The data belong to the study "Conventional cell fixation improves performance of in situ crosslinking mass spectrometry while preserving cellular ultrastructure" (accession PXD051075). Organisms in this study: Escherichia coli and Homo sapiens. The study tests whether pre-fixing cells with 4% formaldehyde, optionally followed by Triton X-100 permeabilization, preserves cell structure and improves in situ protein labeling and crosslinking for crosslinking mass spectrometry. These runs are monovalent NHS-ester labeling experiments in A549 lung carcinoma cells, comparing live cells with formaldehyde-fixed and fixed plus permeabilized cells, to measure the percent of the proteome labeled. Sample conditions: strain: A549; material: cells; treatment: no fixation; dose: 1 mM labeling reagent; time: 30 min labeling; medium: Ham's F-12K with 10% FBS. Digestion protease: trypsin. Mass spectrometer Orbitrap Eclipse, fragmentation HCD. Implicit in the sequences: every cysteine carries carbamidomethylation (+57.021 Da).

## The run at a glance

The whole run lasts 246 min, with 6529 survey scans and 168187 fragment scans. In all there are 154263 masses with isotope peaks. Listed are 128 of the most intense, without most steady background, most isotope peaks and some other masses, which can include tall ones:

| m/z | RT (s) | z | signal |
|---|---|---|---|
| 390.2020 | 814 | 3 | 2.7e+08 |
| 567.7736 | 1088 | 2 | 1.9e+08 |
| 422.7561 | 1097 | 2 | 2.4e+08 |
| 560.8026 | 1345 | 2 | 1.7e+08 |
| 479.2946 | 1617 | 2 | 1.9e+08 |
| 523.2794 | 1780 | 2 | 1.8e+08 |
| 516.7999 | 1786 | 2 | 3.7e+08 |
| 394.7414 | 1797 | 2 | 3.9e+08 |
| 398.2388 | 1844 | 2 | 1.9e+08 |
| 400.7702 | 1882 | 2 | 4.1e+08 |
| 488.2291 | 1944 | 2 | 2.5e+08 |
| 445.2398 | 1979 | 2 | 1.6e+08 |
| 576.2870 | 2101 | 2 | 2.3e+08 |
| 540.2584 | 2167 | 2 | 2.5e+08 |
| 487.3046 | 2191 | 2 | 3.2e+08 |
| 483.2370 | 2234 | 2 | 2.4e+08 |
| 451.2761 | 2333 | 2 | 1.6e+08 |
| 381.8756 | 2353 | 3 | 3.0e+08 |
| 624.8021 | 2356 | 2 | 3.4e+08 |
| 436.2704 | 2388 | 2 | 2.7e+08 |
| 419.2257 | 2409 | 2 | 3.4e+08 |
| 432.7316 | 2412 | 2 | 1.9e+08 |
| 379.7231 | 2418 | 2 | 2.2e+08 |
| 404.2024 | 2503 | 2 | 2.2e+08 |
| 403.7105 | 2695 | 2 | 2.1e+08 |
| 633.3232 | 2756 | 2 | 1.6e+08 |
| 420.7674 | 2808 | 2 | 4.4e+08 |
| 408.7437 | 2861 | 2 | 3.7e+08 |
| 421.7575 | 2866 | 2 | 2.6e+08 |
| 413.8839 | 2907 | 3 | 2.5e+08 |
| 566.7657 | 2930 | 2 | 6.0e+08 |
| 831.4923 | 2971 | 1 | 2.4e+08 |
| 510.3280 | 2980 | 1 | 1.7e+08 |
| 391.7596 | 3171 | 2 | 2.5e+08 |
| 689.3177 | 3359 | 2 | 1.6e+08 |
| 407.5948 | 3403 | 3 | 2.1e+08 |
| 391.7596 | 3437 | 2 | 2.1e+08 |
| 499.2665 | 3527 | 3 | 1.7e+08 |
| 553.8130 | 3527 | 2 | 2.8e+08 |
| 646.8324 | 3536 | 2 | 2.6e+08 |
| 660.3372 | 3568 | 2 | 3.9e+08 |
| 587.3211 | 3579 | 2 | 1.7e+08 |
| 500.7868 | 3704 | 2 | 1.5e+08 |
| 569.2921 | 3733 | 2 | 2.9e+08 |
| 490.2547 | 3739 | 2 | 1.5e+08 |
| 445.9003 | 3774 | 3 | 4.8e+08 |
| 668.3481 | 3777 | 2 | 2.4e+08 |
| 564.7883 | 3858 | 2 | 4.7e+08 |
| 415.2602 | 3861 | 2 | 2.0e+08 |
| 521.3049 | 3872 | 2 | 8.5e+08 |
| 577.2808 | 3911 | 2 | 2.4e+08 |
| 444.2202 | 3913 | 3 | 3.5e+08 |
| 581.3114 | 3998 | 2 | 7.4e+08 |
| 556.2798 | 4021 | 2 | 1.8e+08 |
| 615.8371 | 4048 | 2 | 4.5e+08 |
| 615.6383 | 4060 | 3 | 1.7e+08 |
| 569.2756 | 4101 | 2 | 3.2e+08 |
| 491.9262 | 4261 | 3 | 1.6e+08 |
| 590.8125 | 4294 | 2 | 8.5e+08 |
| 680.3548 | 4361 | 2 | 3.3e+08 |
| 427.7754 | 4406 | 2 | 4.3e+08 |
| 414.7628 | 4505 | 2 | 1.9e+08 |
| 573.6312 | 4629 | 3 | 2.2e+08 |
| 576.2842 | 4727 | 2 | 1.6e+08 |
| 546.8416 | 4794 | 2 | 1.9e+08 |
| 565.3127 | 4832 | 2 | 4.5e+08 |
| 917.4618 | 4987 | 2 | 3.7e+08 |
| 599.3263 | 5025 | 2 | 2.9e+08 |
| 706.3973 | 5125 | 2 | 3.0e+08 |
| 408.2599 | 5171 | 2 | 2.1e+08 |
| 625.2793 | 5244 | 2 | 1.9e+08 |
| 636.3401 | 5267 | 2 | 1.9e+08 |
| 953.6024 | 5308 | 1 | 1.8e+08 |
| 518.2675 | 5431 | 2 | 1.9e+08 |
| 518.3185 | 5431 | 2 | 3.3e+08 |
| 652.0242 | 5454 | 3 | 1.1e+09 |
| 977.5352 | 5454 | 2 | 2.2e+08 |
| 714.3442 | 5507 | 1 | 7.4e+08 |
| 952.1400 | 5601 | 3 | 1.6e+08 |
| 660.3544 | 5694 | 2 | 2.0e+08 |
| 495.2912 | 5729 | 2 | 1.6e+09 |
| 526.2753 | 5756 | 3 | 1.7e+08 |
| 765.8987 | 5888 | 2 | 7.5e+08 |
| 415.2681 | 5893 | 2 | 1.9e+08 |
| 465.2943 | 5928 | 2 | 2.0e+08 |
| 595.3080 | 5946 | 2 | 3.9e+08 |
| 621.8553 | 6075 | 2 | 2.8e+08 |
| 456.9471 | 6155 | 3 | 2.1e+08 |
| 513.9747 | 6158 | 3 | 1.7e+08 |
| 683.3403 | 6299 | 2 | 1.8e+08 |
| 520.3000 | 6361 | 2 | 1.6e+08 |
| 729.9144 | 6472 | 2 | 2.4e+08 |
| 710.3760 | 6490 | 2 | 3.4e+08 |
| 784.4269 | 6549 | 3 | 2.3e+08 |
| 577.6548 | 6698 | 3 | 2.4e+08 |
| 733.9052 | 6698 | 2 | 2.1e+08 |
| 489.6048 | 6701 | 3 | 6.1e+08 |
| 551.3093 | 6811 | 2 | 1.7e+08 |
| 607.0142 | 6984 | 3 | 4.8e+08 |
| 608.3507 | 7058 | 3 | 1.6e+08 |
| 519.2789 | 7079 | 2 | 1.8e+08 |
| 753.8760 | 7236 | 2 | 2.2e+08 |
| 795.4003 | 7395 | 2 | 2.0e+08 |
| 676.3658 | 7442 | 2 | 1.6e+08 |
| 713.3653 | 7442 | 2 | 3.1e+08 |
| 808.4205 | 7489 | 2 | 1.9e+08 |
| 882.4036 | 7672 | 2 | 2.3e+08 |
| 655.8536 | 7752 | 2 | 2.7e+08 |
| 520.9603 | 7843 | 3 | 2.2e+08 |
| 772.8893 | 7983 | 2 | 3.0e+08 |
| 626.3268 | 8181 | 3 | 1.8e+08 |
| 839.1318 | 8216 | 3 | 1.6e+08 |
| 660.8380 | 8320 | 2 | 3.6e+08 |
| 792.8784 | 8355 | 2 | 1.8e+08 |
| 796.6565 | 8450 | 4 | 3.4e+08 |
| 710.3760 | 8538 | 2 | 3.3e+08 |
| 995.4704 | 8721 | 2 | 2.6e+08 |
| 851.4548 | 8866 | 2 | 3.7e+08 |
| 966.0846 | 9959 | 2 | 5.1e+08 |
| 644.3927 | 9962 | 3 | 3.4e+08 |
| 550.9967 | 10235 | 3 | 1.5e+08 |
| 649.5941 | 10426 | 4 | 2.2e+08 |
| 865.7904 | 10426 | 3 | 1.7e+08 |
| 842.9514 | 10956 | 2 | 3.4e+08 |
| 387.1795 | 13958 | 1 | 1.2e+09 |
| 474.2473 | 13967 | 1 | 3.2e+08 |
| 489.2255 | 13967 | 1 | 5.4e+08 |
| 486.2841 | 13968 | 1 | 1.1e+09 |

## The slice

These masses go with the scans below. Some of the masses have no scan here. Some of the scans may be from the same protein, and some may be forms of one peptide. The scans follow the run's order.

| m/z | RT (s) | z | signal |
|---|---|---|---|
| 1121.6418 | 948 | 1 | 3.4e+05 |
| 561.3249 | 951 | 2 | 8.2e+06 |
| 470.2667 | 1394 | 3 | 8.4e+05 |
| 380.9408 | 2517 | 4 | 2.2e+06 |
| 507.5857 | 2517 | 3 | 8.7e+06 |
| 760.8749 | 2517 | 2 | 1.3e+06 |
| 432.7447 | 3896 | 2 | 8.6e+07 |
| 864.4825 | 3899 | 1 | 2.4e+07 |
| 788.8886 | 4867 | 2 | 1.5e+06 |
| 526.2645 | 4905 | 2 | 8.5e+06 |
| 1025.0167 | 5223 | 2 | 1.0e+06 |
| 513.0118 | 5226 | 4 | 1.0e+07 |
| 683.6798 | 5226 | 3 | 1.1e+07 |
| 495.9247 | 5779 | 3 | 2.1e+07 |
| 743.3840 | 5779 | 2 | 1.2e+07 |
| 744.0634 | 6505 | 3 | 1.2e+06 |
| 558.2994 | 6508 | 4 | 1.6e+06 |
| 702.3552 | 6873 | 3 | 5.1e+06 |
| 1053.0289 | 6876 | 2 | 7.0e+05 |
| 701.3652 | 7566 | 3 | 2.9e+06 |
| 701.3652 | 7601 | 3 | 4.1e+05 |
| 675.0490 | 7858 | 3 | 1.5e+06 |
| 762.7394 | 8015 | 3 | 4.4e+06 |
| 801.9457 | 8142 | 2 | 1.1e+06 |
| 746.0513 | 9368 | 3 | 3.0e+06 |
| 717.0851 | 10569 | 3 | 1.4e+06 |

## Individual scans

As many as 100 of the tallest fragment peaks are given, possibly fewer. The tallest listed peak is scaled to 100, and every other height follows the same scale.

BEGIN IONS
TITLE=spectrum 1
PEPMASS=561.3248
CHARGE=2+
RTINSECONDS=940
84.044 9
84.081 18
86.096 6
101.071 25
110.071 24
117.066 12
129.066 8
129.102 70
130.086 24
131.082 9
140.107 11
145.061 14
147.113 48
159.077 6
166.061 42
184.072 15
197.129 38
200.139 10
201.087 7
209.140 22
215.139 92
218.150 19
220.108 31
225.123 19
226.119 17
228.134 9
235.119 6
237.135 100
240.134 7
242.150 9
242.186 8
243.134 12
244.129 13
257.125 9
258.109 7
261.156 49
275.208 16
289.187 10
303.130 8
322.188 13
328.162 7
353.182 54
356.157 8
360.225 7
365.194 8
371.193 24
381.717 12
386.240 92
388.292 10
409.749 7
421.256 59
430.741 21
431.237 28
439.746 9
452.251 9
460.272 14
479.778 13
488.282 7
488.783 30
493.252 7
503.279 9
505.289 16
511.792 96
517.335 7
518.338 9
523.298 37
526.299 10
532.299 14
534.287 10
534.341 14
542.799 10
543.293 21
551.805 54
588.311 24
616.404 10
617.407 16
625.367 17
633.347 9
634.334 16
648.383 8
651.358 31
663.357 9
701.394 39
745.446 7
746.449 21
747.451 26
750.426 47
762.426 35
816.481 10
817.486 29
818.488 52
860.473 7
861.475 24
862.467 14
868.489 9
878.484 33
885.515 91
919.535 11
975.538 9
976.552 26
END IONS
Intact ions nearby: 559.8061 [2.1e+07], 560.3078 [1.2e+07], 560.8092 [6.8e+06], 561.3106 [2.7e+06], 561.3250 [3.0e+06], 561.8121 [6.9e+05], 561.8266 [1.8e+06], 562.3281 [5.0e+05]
Sequence: VHK(prop)INNVNK
Estimated confidence: fairly confident
Assigned peaks: imm. K-NH3 at 84.081; imm. L/I at 86.096; imm. H at 110.071; y1-H2O at 129.102; y1-NH3 at 130.086; y1 at 147.113; a2 at 209.140; b2 at 237.135; y2-NH3 at 244.129; y2 at 261.156; int NNV at 328.162; y3 at 360.225; b6++ at 381.717; b3 at 421.256; y8-NH3++ at 503.279; y8++ at 511.792; int K(prop)INN at 526.299; b4 at 534.341; y5 at 588.311; b5 at 648.383; y6 at 701.394; b6 at 762.426; y7-NH3 at 868.489; y7 at 885.515; b8 at 975.538

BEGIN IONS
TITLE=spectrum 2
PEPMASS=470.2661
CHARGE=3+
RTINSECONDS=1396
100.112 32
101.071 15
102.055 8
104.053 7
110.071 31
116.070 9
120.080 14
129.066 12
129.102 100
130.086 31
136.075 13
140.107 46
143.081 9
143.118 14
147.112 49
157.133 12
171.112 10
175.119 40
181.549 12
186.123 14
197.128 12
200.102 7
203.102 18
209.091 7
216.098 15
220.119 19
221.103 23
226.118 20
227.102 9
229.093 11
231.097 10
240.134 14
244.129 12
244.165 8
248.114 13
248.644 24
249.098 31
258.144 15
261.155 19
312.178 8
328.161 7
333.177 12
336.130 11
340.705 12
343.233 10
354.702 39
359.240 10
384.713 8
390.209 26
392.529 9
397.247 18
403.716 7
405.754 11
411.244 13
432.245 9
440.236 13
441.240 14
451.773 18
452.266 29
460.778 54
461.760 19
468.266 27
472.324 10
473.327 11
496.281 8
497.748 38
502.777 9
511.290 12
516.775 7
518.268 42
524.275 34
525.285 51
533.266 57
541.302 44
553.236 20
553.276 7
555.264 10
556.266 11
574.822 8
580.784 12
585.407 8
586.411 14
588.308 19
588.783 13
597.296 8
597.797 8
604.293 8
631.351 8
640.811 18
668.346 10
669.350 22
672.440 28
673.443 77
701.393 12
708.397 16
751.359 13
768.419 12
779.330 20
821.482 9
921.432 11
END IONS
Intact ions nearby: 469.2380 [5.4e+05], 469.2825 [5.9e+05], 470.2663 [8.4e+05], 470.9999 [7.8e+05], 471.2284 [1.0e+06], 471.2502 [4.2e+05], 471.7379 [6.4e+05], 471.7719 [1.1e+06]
Compared with scan 1, the neutral mass is about 287.14 Da heavier. Recurring here: that scan's y1, y2, y5 and y6. Shifted by that mass, divided by the ion's charge: scan 1's b2 to 524.275 (b4 here), b3 to 708.397 (b5 here), b4 to 821.482 (b6 here), b6++ to 525.285 (b8++ here).
Sequence: MRVHK(prop)INNVNK
Estimated confidence: fairly confident
Assigned peaks: imm. M at 104.053; imm. H at 110.071; y1-H2O at 129.102; y1-NH3 at 130.086; y1 at 147.112; y2-NH3 at 244.129; y2 at 261.155; int NNV at 328.161; b5++ at 354.702; b6++ at 411.244; b7++ at 468.266; a4 at 496.281; b8-NH3++ at 516.775; b4 at 524.275; b8++ at 525.285; b9++ at 574.822; y5 at 588.308; y6 at 701.393; b5 at 708.397; b6 at 821.482

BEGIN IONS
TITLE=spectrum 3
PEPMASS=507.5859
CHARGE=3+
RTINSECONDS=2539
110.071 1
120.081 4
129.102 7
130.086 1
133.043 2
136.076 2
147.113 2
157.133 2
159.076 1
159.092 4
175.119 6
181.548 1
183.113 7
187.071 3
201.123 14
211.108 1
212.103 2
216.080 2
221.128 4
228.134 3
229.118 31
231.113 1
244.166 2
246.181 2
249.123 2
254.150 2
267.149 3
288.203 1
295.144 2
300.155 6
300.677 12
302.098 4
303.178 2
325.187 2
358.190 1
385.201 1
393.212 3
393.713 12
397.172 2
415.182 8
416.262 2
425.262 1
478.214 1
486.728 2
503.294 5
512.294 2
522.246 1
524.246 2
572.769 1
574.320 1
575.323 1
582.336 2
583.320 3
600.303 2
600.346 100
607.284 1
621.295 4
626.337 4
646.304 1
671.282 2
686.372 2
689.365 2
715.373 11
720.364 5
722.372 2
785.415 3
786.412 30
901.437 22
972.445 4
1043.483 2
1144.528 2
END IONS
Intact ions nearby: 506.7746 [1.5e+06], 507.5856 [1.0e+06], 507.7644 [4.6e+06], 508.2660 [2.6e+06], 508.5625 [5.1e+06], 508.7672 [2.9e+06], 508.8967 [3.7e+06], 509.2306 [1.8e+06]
Sequence: KTFTAWCNSHLR
Estimated confidence: fairly confident
Assigned peaks: imm. H at 110.071; imm. F at 120.081; imm. C(cam) at 133.043; imm. W at 159.092; y1 at 175.119; y2 at 288.203; y3 at 425.262; y7-NH3++ at 478.214; y7++ at 486.728; y4 at 512.294; y8++ at 522.246; y9++ at 572.769; y5 at 626.337; y10++ at 646.304; y7 at 972.445; y8 at 1043.483; y9 at 1144.528
Apparently also in the isolation window: GGIPNVEGAAK [z=2] - y1 at 147.113; b3 at 228.134; b4 at 325.187; y6 at 574.320; y8 at 785.415

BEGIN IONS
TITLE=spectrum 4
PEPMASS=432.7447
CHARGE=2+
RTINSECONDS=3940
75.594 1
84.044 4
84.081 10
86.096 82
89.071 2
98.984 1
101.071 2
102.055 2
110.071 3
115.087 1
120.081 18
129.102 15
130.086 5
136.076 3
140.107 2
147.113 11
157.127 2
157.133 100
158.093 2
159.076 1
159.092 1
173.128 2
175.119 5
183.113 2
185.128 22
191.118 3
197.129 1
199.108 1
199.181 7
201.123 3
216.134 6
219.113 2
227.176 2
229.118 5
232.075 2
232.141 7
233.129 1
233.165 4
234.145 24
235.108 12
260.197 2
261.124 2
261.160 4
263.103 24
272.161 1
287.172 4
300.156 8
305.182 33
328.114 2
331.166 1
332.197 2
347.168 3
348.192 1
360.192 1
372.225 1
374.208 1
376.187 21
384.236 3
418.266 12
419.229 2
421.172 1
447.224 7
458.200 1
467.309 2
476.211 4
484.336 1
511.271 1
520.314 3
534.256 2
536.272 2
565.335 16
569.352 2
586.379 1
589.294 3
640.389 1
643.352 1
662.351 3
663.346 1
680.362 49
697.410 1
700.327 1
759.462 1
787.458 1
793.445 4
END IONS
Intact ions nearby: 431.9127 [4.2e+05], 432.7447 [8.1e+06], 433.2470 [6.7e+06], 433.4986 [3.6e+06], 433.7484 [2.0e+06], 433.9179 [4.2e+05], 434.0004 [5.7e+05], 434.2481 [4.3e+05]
Sequence: ALDFIASK
Estimated confidence: confident
Assigned peaks: imm. K-NH3 at 84.081; imm. L/I at 86.096; imm. F at 120.081; y1-H2O at 129.102; y1-NH3 at 130.086; y1 at 147.113; a2 at 157.133; int AS at 159.076; b2 at 185.128; y4-NH3++ at 201.123; y2-H2O at 216.134; int LD at 229.118; int FI-CO at 233.165; y2 at 234.145; int DF-CO at 235.108; int FI at 261.160; int DF at 263.103; a3 at 272.161; y3-H2O at 287.172; b3 at 300.156; y3 at 305.182; int FIA at 332.197; int LDF at 376.187; y4 at 418.266; a4 at 419.229; b4 at 447.224; y5 at 565.335; y6-H2O at 662.351; y6 at 680.362; y7 at 793.445

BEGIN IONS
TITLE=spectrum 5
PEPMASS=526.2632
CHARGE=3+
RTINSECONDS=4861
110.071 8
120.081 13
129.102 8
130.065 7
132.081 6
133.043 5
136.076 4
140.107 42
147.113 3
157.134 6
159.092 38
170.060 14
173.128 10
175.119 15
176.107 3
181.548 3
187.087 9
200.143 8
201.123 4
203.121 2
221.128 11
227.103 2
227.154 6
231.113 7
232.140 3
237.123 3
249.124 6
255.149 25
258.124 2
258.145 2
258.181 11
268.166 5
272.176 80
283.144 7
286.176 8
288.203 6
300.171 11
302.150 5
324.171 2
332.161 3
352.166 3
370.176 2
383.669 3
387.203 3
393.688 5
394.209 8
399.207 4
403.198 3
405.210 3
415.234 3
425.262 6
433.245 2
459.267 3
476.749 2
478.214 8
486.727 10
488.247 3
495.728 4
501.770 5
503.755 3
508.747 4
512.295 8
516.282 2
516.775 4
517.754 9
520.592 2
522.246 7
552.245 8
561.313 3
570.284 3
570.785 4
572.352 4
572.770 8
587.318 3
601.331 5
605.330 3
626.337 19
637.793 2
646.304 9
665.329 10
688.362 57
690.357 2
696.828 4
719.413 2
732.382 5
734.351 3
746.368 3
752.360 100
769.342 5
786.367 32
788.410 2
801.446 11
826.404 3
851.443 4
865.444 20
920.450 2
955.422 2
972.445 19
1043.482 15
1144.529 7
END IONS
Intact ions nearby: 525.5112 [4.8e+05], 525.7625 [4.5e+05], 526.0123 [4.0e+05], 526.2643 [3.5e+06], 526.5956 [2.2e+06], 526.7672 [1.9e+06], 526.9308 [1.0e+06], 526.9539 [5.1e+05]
Relative to scan 3, the neutral mass is about 56.03 Da heavier. Recurring here: that scan's y5, y7, y7++, y8, y8++, y9, y9++ and y10++.
Sequence: K(prop)TFTAWCNSHLR
Estimated confidence: fairly confident
Assigned peaks: imm. H at 110.071; imm. F at 120.081; imm. C(cam) at 133.043; a1 at 157.134; imm. W at 159.092; y1 at 175.119; a2 at 258.181; b2-H2O at 268.166; b2 at 286.176; y2 at 288.203; b6-H2O++ at 387.203; y6++ at 393.688; b3-H2O at 415.234; y3 at 425.262; b3 at 433.245; y7-NH3++ at 478.214; y7++ at 486.727; y4 at 512.295; b4-H2O at 516.282; y8++ at 522.246; y9++ at 572.770; b5-H2O at 587.318; b5 at 605.330; y5 at 626.337; y10-NH3++ at 637.793; y10++ at 646.304; y11++ at 696.828; y6-NH3 at 769.342; y6 at 786.367; y7-NH3 at 955.422; y7 at 972.445; y8 at 1043.482; y9 at 1144.529

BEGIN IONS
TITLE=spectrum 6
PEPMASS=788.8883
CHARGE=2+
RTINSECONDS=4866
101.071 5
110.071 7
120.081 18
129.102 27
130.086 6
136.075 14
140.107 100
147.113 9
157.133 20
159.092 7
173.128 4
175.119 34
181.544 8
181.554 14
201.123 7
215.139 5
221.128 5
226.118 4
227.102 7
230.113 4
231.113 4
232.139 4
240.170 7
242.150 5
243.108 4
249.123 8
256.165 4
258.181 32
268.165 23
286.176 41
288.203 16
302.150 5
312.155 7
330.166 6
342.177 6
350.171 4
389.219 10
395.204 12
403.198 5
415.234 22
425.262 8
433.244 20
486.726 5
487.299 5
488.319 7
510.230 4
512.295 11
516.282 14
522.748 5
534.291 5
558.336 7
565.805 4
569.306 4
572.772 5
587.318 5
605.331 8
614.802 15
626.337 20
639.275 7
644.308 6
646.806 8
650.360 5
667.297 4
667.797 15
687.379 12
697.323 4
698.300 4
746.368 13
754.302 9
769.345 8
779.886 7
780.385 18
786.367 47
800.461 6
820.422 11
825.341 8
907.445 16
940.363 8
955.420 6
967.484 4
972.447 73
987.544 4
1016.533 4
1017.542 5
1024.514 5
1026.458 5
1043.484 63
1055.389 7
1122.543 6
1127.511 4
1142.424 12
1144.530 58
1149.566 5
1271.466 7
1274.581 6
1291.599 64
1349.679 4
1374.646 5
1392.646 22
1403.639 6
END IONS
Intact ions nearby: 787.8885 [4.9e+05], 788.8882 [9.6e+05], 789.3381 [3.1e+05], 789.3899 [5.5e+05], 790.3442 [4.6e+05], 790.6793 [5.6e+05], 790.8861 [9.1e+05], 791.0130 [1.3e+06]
Same neutral mass as scan 5, at another charge and at about the same time. The peaks in common include scan 5's y4, y5, y6, y7, y7++, y8, y9 and y9++.
Sequence: K(prop)TFTAWCNSHLR
Estimated confidence: fairly confident
Assigned peaks: imm. H at 110.071; imm. F at 120.081; a1 at 157.133; imm. W at 159.092; y1 at 175.119; int TF-CO at 221.128; int TF-H2O at 231.113; int TF at 249.123; a2 at 258.181; b2-H2O at 268.165; b2 at 286.176; y2 at 288.203; int TFT at 350.171; b3-H2O at 415.234; y3 at 425.262; b3 at 433.244; y7++ at 486.726; y4 at 512.295; b4-H2O at 516.282; b4 at 534.291; y9++ at 572.772; b5-H2O at 587.318; b5 at 605.331; y5 at 626.337; y6-NH3 at 769.345; p-H2O++ at 779.886; y6 at 786.367; y7-NH3 at 955.420; y7 at 972.447; y8-NH3 at 1026.458; y8 at 1043.484; y9-NH3 at 1127.511; y9 at 1144.530; y10-NH3 at 1274.581; y10 at 1291.599; y11-H2O at 1374.646; y11 at 1392.646

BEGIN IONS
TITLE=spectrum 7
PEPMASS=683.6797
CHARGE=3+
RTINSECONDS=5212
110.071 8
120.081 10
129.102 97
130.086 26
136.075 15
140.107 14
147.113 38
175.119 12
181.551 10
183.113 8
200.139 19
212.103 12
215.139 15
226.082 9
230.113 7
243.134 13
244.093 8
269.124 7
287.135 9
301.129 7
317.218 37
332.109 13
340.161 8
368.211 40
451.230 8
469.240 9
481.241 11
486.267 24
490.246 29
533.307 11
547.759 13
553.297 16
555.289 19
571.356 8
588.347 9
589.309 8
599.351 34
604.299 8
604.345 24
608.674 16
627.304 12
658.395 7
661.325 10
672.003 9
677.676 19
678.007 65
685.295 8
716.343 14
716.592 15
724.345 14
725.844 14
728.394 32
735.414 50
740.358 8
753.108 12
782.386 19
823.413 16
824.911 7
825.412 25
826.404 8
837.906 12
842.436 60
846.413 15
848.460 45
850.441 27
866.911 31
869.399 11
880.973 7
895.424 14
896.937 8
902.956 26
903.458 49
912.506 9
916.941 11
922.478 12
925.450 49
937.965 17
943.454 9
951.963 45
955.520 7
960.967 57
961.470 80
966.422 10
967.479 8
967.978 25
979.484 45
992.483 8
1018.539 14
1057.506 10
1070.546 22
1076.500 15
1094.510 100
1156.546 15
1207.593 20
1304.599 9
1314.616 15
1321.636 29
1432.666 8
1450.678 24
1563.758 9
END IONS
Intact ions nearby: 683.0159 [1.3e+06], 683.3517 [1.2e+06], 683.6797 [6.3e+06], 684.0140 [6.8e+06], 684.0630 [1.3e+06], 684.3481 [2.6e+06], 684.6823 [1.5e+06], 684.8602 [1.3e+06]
Sequence: KAGTQIENIDEDFRDGLK
Estimated confidence: confident
Assigned peaks: b3-H2O++ at 120.081; y1-H2O at 129.102; y1-NH3 at 130.086; y1 at 147.113; b2-NH3 at 183.113; b2 at 200.139; int TQ-H2O at 212.103; int IE-CO at 215.139; int EN-H2O at 226.082; int TQ at 230.113; int IE at 243.134; int EN at 244.093; int GTQ-H2O at 269.124; int GTQ at 287.135; y3 at 317.218; y6++ at 368.211; b5-NH3 at 469.240; y8-H2O++ at 481.241; b5 at 486.267; y8++ at 490.246; y9++ at 547.759; a6 at 571.356; y5 at 588.347; b6 at 599.351; y10++ at 604.299; y11++ at 661.325; p-H2O+++ at 677.676; p-NH3+++ at 678.007; y12++ at 725.844; b7 at 728.394; y6 at 735.414; y13++ at 782.386; b8-NH3 at 825.412; y14-NH3++ at 837.906; b8 at 842.436; y14++ at 846.413; y7 at 850.441; b15++ at 866.911; b16++ at 895.424; y15++ at 896.937; y16-NH3++ at 916.941; y16++ at 925.450; b17-NH3++ at 943.454; b17++ at 951.963; b9 at 955.520; y17++ at 960.967; y8-H2O at 961.470; y8 at 979.484; b10 at 1070.546; y9-H2O at 1076.500; y9 at 1094.510; y10 at 1207.593; b12 at 1314.616; y11 at 1321.636; y12-H2O at 1432.666; y12 at 1450.678; y13 at 1563.758

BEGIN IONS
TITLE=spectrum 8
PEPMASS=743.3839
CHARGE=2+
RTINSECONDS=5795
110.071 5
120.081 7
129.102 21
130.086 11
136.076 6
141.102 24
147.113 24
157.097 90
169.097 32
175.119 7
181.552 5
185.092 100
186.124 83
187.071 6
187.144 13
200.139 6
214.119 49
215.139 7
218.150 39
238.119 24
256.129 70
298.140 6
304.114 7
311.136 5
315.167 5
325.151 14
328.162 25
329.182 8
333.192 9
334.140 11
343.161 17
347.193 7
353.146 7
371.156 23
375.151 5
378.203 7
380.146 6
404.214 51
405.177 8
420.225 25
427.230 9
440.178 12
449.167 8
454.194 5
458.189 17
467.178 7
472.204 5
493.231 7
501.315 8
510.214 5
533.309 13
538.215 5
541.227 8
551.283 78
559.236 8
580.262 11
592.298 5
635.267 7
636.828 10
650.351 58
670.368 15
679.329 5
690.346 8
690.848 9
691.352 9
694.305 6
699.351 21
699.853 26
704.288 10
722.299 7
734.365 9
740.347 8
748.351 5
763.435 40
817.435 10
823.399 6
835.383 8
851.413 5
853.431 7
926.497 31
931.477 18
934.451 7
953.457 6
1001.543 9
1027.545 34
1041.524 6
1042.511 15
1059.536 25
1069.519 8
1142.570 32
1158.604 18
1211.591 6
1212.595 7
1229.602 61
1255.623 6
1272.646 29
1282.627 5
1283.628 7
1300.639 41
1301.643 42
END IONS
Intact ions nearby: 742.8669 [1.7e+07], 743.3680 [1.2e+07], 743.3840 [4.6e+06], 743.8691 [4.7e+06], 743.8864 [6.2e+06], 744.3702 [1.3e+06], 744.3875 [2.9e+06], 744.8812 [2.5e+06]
Sequence: NVNVQNFHISWK
Estimated confidence: confident
Assigned peaks: imm. H at 110.071; imm. F at 120.081; y1-H2O at 129.102; y1-NH3 at 130.086; y1 at 147.113; a2 at 186.124; b2 at 214.119; b3-NH3 at 311.136; b3 at 328.162; y2 at 333.192; y3 at 420.225; b4 at 427.230; y4 at 533.309; y10++ at 636.828; y5 at 670.368; y6 at 817.435; y7 at 931.477; b8 at 953.457; y8-H2O at 1041.524; y8-NH3 at 1042.511; y8 at 1059.536; y9 at 1158.604; y10-NH3 at 1255.623; y10 at 1272.646
Apparently also in the isolation window: SPASDTYIVFGEAK [z=2] - b2 at 185.092; y2 at 218.150; b3 at 256.129; b4 at 343.161; y3 at 347.193; y4 at 404.214; b5 at 458.189; y5 at 551.283; b6 at 559.236; y6 at 650.351; b7 at 722.299; y7 at 763.435; b8 at 835.383; y8 at 926.497; b9 at 934.451; y9 at 1027.545; y10 at 1142.570; y11 at 1229.602; y12 at 1300.639

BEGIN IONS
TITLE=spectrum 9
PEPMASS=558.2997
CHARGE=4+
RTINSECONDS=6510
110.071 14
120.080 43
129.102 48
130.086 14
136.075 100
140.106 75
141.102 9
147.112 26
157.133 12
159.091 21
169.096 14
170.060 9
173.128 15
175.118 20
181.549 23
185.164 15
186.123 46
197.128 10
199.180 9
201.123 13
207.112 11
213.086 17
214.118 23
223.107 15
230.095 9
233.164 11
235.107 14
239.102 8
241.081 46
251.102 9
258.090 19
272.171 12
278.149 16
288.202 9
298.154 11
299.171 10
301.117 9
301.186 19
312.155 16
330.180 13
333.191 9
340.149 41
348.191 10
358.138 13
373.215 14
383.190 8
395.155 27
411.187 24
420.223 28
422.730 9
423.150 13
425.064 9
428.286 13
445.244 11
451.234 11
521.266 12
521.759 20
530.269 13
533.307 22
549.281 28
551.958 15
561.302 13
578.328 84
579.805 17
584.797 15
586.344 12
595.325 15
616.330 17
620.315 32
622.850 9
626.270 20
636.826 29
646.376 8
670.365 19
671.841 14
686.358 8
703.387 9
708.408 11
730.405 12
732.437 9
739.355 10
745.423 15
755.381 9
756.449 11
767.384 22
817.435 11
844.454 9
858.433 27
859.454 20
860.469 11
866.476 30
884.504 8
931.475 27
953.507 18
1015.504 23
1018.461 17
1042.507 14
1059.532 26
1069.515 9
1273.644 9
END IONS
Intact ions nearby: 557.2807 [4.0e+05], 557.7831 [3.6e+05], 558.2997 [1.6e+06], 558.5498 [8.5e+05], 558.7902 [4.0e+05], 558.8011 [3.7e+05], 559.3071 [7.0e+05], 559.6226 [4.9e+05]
Against scan 8, this peptide measures about 744.42 Da heavier. The peaks in common include scan 8's y2, y3, y4, y5, y6, y7, y8 and y10++.
Sequence: KTAPYK(prop)NVNVQNFHISWK
Estimated confidence: fairly confident
Assigned peaks: imm. H at 110.071; imm. F at 120.080; y1-H2O at 129.102; y1-NH3 at 130.086; imm. Y at 136.075; y1 at 147.112; imm. W at 159.091; b3 at 301.186; y2 at 333.191; b6++ at 373.215; y3 at 420.223; int PYK(prop) at 445.244; y8-H2O++ at 521.266; y8-NH3++ at 521.759; y8++ at 530.269; y4 at 533.307; b5 at 561.302; y9++ at 579.805; y10++ at 636.826; y5 at 670.365; y11++ at 686.358; b6 at 745.423; y6 at 817.435; y7 at 931.475; y8-NH3 at 1042.507; y8 at 1059.532

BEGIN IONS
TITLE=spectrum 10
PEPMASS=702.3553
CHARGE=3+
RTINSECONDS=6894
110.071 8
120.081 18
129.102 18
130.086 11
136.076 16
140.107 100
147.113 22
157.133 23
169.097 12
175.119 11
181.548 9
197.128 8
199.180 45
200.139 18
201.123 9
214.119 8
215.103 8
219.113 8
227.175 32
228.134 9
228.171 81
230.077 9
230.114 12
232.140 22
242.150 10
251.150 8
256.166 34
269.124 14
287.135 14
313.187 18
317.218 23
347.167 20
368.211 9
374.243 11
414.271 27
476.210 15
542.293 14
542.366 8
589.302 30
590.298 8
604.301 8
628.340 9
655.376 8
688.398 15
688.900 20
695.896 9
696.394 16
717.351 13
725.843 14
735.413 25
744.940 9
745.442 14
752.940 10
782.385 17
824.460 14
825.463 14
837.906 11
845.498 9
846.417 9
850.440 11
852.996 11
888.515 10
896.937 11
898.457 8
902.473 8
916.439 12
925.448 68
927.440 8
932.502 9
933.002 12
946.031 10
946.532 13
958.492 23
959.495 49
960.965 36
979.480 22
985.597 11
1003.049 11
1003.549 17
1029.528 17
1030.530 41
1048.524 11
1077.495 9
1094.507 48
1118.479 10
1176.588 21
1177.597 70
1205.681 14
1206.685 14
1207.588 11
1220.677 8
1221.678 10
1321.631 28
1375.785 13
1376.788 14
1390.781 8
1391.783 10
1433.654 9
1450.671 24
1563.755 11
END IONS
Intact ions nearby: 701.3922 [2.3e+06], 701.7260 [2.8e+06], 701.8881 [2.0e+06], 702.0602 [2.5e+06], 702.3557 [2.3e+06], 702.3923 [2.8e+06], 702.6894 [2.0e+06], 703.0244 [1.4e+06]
Compared with scan 7, the neutral mass is about 56.03 Da heavier. The peaks in common include that scan's y12, y12++, y13, y13++, y14++, y15++, y16++ and y17++. Shifted by that mass: scan 7's b2 to 256.166, b5 to 542.293, b6 to 655.376, b8 to 898.457.
Sequence: K(prop)AGTQIENIDEDFRDGLK
Estimated confidence: fairly confident
Assigned peaks: imm. F at 120.081; y1-H2O at 129.102; y1-NH3 at 130.086; y1 at 147.113; a1 at 157.133; a2 at 228.171; int AGT at 230.114; b2 at 256.166; int GTQ-H2O at 269.124; int GTQ at 287.135; b3 at 313.187; y3 at 317.218; y6++ at 368.211; b5 at 542.293; y10++ at 604.301; b6 at 655.376; y12++ at 725.843; y6 at 735.413; y13++ at 782.385; y14-NH3++ at 837.906; y14++ at 846.417; y7 at 850.440; y15++ at 896.937; b8 at 898.457; y16-H2O++ at 916.439; y16++ at 925.448; y17++ at 960.965; y8 at 979.480; y9-NH3 at 1077.495; y9 at 1094.507; y10 at 1207.588; y11 at 1321.631; y12-NH3 at 1433.654; y12 at 1450.671; y13 at 1563.755

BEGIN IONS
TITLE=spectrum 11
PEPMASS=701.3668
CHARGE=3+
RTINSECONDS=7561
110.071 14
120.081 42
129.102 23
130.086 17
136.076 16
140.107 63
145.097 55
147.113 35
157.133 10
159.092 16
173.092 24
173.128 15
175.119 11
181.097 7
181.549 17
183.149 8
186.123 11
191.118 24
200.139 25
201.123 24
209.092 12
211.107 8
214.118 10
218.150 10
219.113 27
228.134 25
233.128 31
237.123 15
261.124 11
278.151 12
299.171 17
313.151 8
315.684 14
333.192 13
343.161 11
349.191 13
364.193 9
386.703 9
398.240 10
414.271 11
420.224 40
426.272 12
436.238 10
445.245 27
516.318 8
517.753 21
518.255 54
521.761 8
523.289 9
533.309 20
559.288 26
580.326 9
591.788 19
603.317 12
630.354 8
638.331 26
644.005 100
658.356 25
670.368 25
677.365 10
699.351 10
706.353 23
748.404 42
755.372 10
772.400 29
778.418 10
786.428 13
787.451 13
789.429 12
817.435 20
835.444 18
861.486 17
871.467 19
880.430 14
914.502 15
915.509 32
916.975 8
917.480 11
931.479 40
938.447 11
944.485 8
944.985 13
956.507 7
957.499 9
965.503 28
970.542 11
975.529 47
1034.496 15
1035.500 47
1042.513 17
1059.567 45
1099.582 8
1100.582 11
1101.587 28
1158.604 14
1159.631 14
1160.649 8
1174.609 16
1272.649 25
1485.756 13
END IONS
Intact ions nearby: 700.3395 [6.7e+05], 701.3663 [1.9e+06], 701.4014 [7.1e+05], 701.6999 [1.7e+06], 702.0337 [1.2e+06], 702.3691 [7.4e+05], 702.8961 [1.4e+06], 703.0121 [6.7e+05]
Against scan 9, this peptide measures about 128.09 Da lighter. Shared peaks include that scan's y1, y2, y3, y4, y5, y6 and y7. Moved by the same mass: scan 9's b3 to 173.092 (b2 here).
Sequence: TAPYK(prop)NVNVQNFHISWK
Estimated confidence: fairly confident
Assigned peaks: imm. H at 110.071; imm. F at 120.081; y1-H2O at 129.102; y1-NH3 at 130.086; imm. Y at 136.076; a2 at 145.097; y1 at 147.113; imm. W at 159.092; b2 at 173.092; y2 at 333.192; int K(prop)NV at 398.240; y3 at 420.224; int PYK(prop) at 445.245; y8-NH3++ at 521.761; y4 at 533.309; int PYK(prop)N at 559.288; y15+++ at 644.005; int PYK(prop)NV at 658.356; y5 at 670.368; int PYK(prop)NVN at 772.400; y6 at 817.435; y13++ at 835.444; y14++ at 916.975; y14++ iso1 at 917.480; y7 at 931.479; b8 at 944.485; y15++ at 965.503; y8-NH3 at 1042.513; y9 at 1158.604; y10 at 1272.649; y12 at 1485.756

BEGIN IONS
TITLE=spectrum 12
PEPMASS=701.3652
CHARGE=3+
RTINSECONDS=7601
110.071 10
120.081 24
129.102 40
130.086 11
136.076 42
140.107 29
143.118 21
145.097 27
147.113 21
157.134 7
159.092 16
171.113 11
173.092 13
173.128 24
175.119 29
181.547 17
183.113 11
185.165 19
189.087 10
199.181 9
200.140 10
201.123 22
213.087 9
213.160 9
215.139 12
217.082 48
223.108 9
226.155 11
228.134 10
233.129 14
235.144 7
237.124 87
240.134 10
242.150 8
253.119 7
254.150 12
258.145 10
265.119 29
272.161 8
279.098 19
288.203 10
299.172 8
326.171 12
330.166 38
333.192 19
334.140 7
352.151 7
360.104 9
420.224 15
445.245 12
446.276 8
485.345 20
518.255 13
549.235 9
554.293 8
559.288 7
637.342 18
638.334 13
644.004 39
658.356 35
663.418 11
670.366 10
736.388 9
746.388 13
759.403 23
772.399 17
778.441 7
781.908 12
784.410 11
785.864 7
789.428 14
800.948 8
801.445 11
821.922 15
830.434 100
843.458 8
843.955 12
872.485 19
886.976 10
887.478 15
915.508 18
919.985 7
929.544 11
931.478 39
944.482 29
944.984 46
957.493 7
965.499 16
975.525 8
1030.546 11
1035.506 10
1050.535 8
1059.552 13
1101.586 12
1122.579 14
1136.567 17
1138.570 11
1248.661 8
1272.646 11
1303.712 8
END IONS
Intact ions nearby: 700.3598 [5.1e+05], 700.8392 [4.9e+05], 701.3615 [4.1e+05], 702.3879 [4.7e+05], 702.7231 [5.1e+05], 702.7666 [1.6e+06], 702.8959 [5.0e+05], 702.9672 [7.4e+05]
The same precursor as scan 11. Recurring here: that scan's y1, y2, y3, y5, y7, y10, y15++ and y15+++.
Sequence: TAPYK(prop)NVNVQNFHISWK
Estimated confidence: tentative
Assigned peaks: imm. H at 110.071; imm. F at 120.081; y1-H2O at 129.102; y1-NH3 at 130.086; imm. Y at 136.076; a2 at 145.097; y1 at 147.113; imm. W at 159.092; b2 at 173.092; a3 at 242.150; y2 at 333.192; y3 at 420.224; int PYK(prop) at 445.245; int PYK(prop)N at 559.288; y15+++ at 644.004; int PYK(prop)NV at 658.356; y5 at 670.366; int PYK(prop)NVN at 772.399; b7 at 830.434; y7 at 931.478; b8 at 944.482; y15++ at 965.499; y10 at 1272.646

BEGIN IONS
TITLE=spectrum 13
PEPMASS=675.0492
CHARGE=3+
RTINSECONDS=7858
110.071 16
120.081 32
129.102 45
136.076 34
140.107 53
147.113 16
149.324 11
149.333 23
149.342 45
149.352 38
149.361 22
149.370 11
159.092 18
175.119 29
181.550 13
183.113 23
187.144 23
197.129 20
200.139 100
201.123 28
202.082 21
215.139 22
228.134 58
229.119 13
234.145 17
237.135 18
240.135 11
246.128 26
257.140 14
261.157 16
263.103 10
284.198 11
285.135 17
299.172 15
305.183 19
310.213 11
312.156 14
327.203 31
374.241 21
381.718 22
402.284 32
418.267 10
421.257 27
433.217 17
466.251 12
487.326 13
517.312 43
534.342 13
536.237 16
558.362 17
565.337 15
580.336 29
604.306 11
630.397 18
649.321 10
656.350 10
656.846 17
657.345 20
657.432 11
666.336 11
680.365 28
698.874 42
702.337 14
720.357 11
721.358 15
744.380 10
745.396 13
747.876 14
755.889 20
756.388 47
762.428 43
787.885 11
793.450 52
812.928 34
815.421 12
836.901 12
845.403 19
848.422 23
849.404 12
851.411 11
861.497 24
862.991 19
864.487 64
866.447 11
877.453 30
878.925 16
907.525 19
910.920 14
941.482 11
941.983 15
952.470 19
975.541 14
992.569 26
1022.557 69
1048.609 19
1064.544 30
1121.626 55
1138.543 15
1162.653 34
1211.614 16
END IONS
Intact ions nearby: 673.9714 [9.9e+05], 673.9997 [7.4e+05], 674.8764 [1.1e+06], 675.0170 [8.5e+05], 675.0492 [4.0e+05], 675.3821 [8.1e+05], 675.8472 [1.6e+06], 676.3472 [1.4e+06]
Against scan 1, this peptide measures about 901.49 Da heavier. The peaks in common include that scan's b2, b3, b4, b6, b6++, b8 and y1. Moved by the same mass: that scan's y2 to 1162.653 (y10 here).
Sequence: VHK(prop)INNVNK(prop)ALDFIASK
Estimated confidence: fairly confident
Assigned peaks: imm. H at 110.071; imm. F at 120.081; y1-H2O at 129.102; y1 at 147.113; y4-NH3++ at 201.123; y2 at 234.145; b2 at 237.135; y3 at 305.183; b6++ at 381.718; y4 at 418.267; b3 at 421.257; b4-NH3 at 517.312; b4 at 534.342; y5 at 565.337; b9++ at 580.336; y6 at 680.365; b6 at 762.428; y7 at 793.450; b7 at 861.497; y8 at 864.487; b8 at 975.541; y9 at 1048.609; y10 at 1162.653

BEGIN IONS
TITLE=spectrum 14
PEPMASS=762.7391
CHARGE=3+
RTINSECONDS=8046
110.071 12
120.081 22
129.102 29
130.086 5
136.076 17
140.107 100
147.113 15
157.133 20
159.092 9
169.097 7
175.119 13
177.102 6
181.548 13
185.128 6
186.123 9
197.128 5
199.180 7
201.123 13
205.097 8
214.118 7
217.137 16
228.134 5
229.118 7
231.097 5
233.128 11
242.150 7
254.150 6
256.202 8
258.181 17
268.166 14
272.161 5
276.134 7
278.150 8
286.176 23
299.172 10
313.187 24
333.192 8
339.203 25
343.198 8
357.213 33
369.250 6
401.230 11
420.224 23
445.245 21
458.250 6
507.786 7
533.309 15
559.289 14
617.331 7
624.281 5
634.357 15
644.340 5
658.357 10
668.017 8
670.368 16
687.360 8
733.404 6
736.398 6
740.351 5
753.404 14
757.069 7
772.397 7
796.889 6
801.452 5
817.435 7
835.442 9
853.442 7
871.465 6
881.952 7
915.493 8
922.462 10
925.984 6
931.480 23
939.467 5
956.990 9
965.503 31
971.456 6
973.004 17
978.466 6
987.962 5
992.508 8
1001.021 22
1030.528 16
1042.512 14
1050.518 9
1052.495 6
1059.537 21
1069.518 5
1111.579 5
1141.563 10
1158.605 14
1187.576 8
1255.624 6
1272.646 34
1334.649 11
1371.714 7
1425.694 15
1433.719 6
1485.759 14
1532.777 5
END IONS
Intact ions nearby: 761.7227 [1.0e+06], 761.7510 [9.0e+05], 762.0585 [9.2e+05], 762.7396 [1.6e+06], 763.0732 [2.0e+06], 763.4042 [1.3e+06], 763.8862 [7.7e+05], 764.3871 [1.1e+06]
Against scan 9, this peptide measures about 56.03 Da heavier. Shared peaks include that scan's y1, y2, y3, y4, y5, y6, y7 and y8. Shifted by that mass, divided by the ion's charge: scan 9's b3 to 357.213, b5 to 617.331, b6 to 801.452, b6++ to 401.230.
Sequence: (prop)-KTAPYK(prop)NVNVQNFHISWK
Estimated confidence: tentative
Could also be: K(prop)TAPYK(prop)NVNVQNFHISWK (doubtful)
Assigned peaks (best match): imm. H at 110.071; imm. F at 120.081; y1-H2O at 129.102; y1-NH3 at 130.086; imm. Y at 136.076; y1 at 147.113; a1 at 157.133; imm. W at 159.092; int AP at 169.097; b1 at 185.128; int NV-CO at 186.123; int IS at 201.123; int NV at 214.118; int VQ at 228.134; a2 at 258.181; b2-H2O at 268.166; b2 at 286.176; int K(prop)N at 299.172; int VNV at 313.187; y2 at 333.192; b3-H2O at 339.203; b3 at 357.213; b6++ at 401.230; y3 at 420.224; int PYK(prop) at 445.245; b7++ at 458.250; b8++ at 507.786; y4 at 533.309; int PYK(prop)N at 559.289; b5 at 617.331; int PYK(prop)NV at 658.357; y5 at 670.368; p-NH3+++ at 757.069; int PYK(prop)NVN at 772.397; b6 at 801.452; y6 at 817.435; y13++ at 835.442; b7 at 915.493; y7 at 931.480; y15-NH3++ at 956.990; y15++ at 965.503; y16-NH3++ at 992.508; y16++ at 1001.021; y8-NH3 at 1042.512; y8 at 1059.537; b9-NH3 at 1111.579; y9 at 1158.605; y10-NH3 at 1255.624; y10 at 1272.646; y11 at 1371.714; y12 at 1485.759

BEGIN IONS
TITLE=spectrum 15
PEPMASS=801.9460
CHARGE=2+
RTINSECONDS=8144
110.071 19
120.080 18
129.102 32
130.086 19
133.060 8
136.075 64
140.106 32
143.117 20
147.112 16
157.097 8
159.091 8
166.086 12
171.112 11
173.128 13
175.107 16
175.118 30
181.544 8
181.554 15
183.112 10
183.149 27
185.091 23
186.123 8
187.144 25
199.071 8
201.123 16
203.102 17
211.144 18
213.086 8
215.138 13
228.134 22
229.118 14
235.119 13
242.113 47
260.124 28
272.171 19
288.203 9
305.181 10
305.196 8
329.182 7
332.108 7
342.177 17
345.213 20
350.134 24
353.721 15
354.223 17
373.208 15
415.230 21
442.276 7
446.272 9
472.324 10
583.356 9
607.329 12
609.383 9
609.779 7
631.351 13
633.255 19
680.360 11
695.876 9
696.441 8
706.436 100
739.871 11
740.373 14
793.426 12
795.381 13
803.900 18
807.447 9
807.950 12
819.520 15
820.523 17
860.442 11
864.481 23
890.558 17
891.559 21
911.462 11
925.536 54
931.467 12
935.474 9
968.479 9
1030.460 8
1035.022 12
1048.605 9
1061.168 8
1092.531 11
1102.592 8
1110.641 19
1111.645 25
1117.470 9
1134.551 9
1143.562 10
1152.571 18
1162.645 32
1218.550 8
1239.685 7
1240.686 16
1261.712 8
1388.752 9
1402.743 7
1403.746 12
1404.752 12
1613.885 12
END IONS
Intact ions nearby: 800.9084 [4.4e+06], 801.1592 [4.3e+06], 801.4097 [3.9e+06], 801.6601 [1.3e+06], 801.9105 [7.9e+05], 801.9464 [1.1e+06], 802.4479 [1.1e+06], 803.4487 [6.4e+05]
Sequence: INNVNK(prop)ALDFIASK
Estimated confidence: tentative
Assigned peaks: imm. F at 120.080; y1-H2O at 129.102; y1-NH3 at 130.086; y1 at 147.112; b2 at 228.134; y3 at 305.181; b3 at 342.177; y6 at 680.360; p-NH3++ at 793.426; y8 at 864.481; y9 at 1048.605; y10 at 1162.645; y11 at 1261.712

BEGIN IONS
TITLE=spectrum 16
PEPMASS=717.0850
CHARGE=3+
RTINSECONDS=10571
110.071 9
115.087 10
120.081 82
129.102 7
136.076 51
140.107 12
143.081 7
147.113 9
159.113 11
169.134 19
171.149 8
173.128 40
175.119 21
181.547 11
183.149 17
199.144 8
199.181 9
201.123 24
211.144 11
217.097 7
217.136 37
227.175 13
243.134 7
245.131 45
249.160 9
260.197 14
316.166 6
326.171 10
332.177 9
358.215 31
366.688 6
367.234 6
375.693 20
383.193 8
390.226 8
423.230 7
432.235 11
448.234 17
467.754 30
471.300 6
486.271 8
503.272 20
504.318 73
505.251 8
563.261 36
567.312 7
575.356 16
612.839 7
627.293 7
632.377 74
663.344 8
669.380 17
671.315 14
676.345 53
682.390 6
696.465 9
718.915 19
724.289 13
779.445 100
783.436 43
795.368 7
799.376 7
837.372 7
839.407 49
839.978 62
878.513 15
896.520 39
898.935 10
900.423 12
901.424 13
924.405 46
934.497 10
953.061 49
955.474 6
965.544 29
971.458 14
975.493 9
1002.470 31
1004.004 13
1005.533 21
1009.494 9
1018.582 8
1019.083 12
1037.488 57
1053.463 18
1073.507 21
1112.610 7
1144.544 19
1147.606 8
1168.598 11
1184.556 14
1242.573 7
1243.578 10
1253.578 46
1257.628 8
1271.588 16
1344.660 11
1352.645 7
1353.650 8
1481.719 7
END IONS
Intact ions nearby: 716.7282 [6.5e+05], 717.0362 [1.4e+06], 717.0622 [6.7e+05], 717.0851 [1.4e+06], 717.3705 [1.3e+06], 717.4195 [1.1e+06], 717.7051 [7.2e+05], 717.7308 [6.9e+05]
Sequence: LMLLLEVISGERLPK(prop)PER
Estimated confidence: leaning
Assigned peaks: y1 at 175.119; a2 at 217.136; b2 at 245.131; b3 at 358.215; b4 at 471.300; y10++ at 612.839; y11++ at 669.380; y5 at 682.390; y12++ at 718.915; y13++ at 783.436; y14++ at 839.978; y15++ at 896.520; y16++ at 953.061; y17++ at 1018.582; y17++ iso1 at 1019.083

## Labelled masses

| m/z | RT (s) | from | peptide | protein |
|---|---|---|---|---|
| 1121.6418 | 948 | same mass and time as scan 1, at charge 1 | VHK(prop)INNVNK | ACTN4 |
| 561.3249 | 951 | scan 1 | VHK(prop)INNVNK | ACTN4 |
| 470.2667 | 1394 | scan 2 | MRVHK(prop)INNVNK | ACTN4 |
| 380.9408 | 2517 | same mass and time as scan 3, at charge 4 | KTFTAWCNSHLR | ACTN4 (or a close relative) |
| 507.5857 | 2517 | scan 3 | KTFTAWCNSHLR | ACTN4 (or a close relative) |
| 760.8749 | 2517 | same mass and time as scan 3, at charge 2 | KTFTAWCNSHLR | ACTN4 (or a close relative) |
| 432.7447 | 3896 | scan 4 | ALDFIASK | ACTN4 (or a close relative) |
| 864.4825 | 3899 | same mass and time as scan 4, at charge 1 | ALDFIASK | ACTN4 (or a close relative) |
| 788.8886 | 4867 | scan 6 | K(prop)TFTAWCNSHLR | ACTN4 (or a close relative) |
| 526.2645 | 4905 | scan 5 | K(prop)TFTAWCNSHLR | ACTN4 (or a close relative) |
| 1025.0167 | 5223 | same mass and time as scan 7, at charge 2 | KAGTQIENIDEDFRDGLK | ACTN4 |
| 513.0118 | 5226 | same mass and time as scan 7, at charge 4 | KAGTQIENIDEDFRDGLK | ACTN4 |
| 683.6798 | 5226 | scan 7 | KAGTQIENIDEDFRDGLK | ACTN4 |
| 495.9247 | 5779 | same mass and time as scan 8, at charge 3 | NVNVQNFHISWK | ACTN4 |
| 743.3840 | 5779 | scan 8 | NVNVQNFHISWK | ACTN4 |
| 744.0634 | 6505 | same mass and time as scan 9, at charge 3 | KTAPYK(prop)NVNVQNFHISWK | ACTN4 |
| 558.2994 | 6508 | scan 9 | KTAPYK(prop)NVNVQNFHISWK | ACTN4 |
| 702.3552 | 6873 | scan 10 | K(prop)AGTQIENIDEDFRDGLK | ACTN4 |
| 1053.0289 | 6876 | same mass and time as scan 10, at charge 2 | K(prop)AGTQIENIDEDFRDGLK | ACTN4 |
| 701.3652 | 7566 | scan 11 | TAPYK(prop)NVNVQNFHISWK | ACTN4 |
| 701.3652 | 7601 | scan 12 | TAPYK(prop)NVNVQNFHISWK (uncertain) | ACTN4, if the peptide is right |
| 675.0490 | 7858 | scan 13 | VHK(prop)INNVNK(prop)ALDFIASK | ACTN4 |
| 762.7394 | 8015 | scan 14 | (prop)-KTAPYK(prop)NVNVQNFHISWK (site uncertain) | ACTN4 |
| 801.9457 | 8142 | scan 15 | INNVNK(prop)ALDFIASK (only a guess) | ACTN4, if the peptide is right |
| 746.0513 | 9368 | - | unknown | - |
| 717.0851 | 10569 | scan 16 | LMLLLEVISGERLPK(prop)PER (uncertain) | ACTN4, if the peptide is right |

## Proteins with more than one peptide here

- Scans 1, 2, 3, 4, 5, 6, 7, 8, 9, 10, 11, 13 and 14: 9 peptides of Alpha-actinin-4 (ACTN4, O43707). These scans cover residues 54-83, 104-122 and 176-193 of its 911 residues. 2 of the peptides could also come from a close relative. Scans 12, 15 and 16 may belong here too.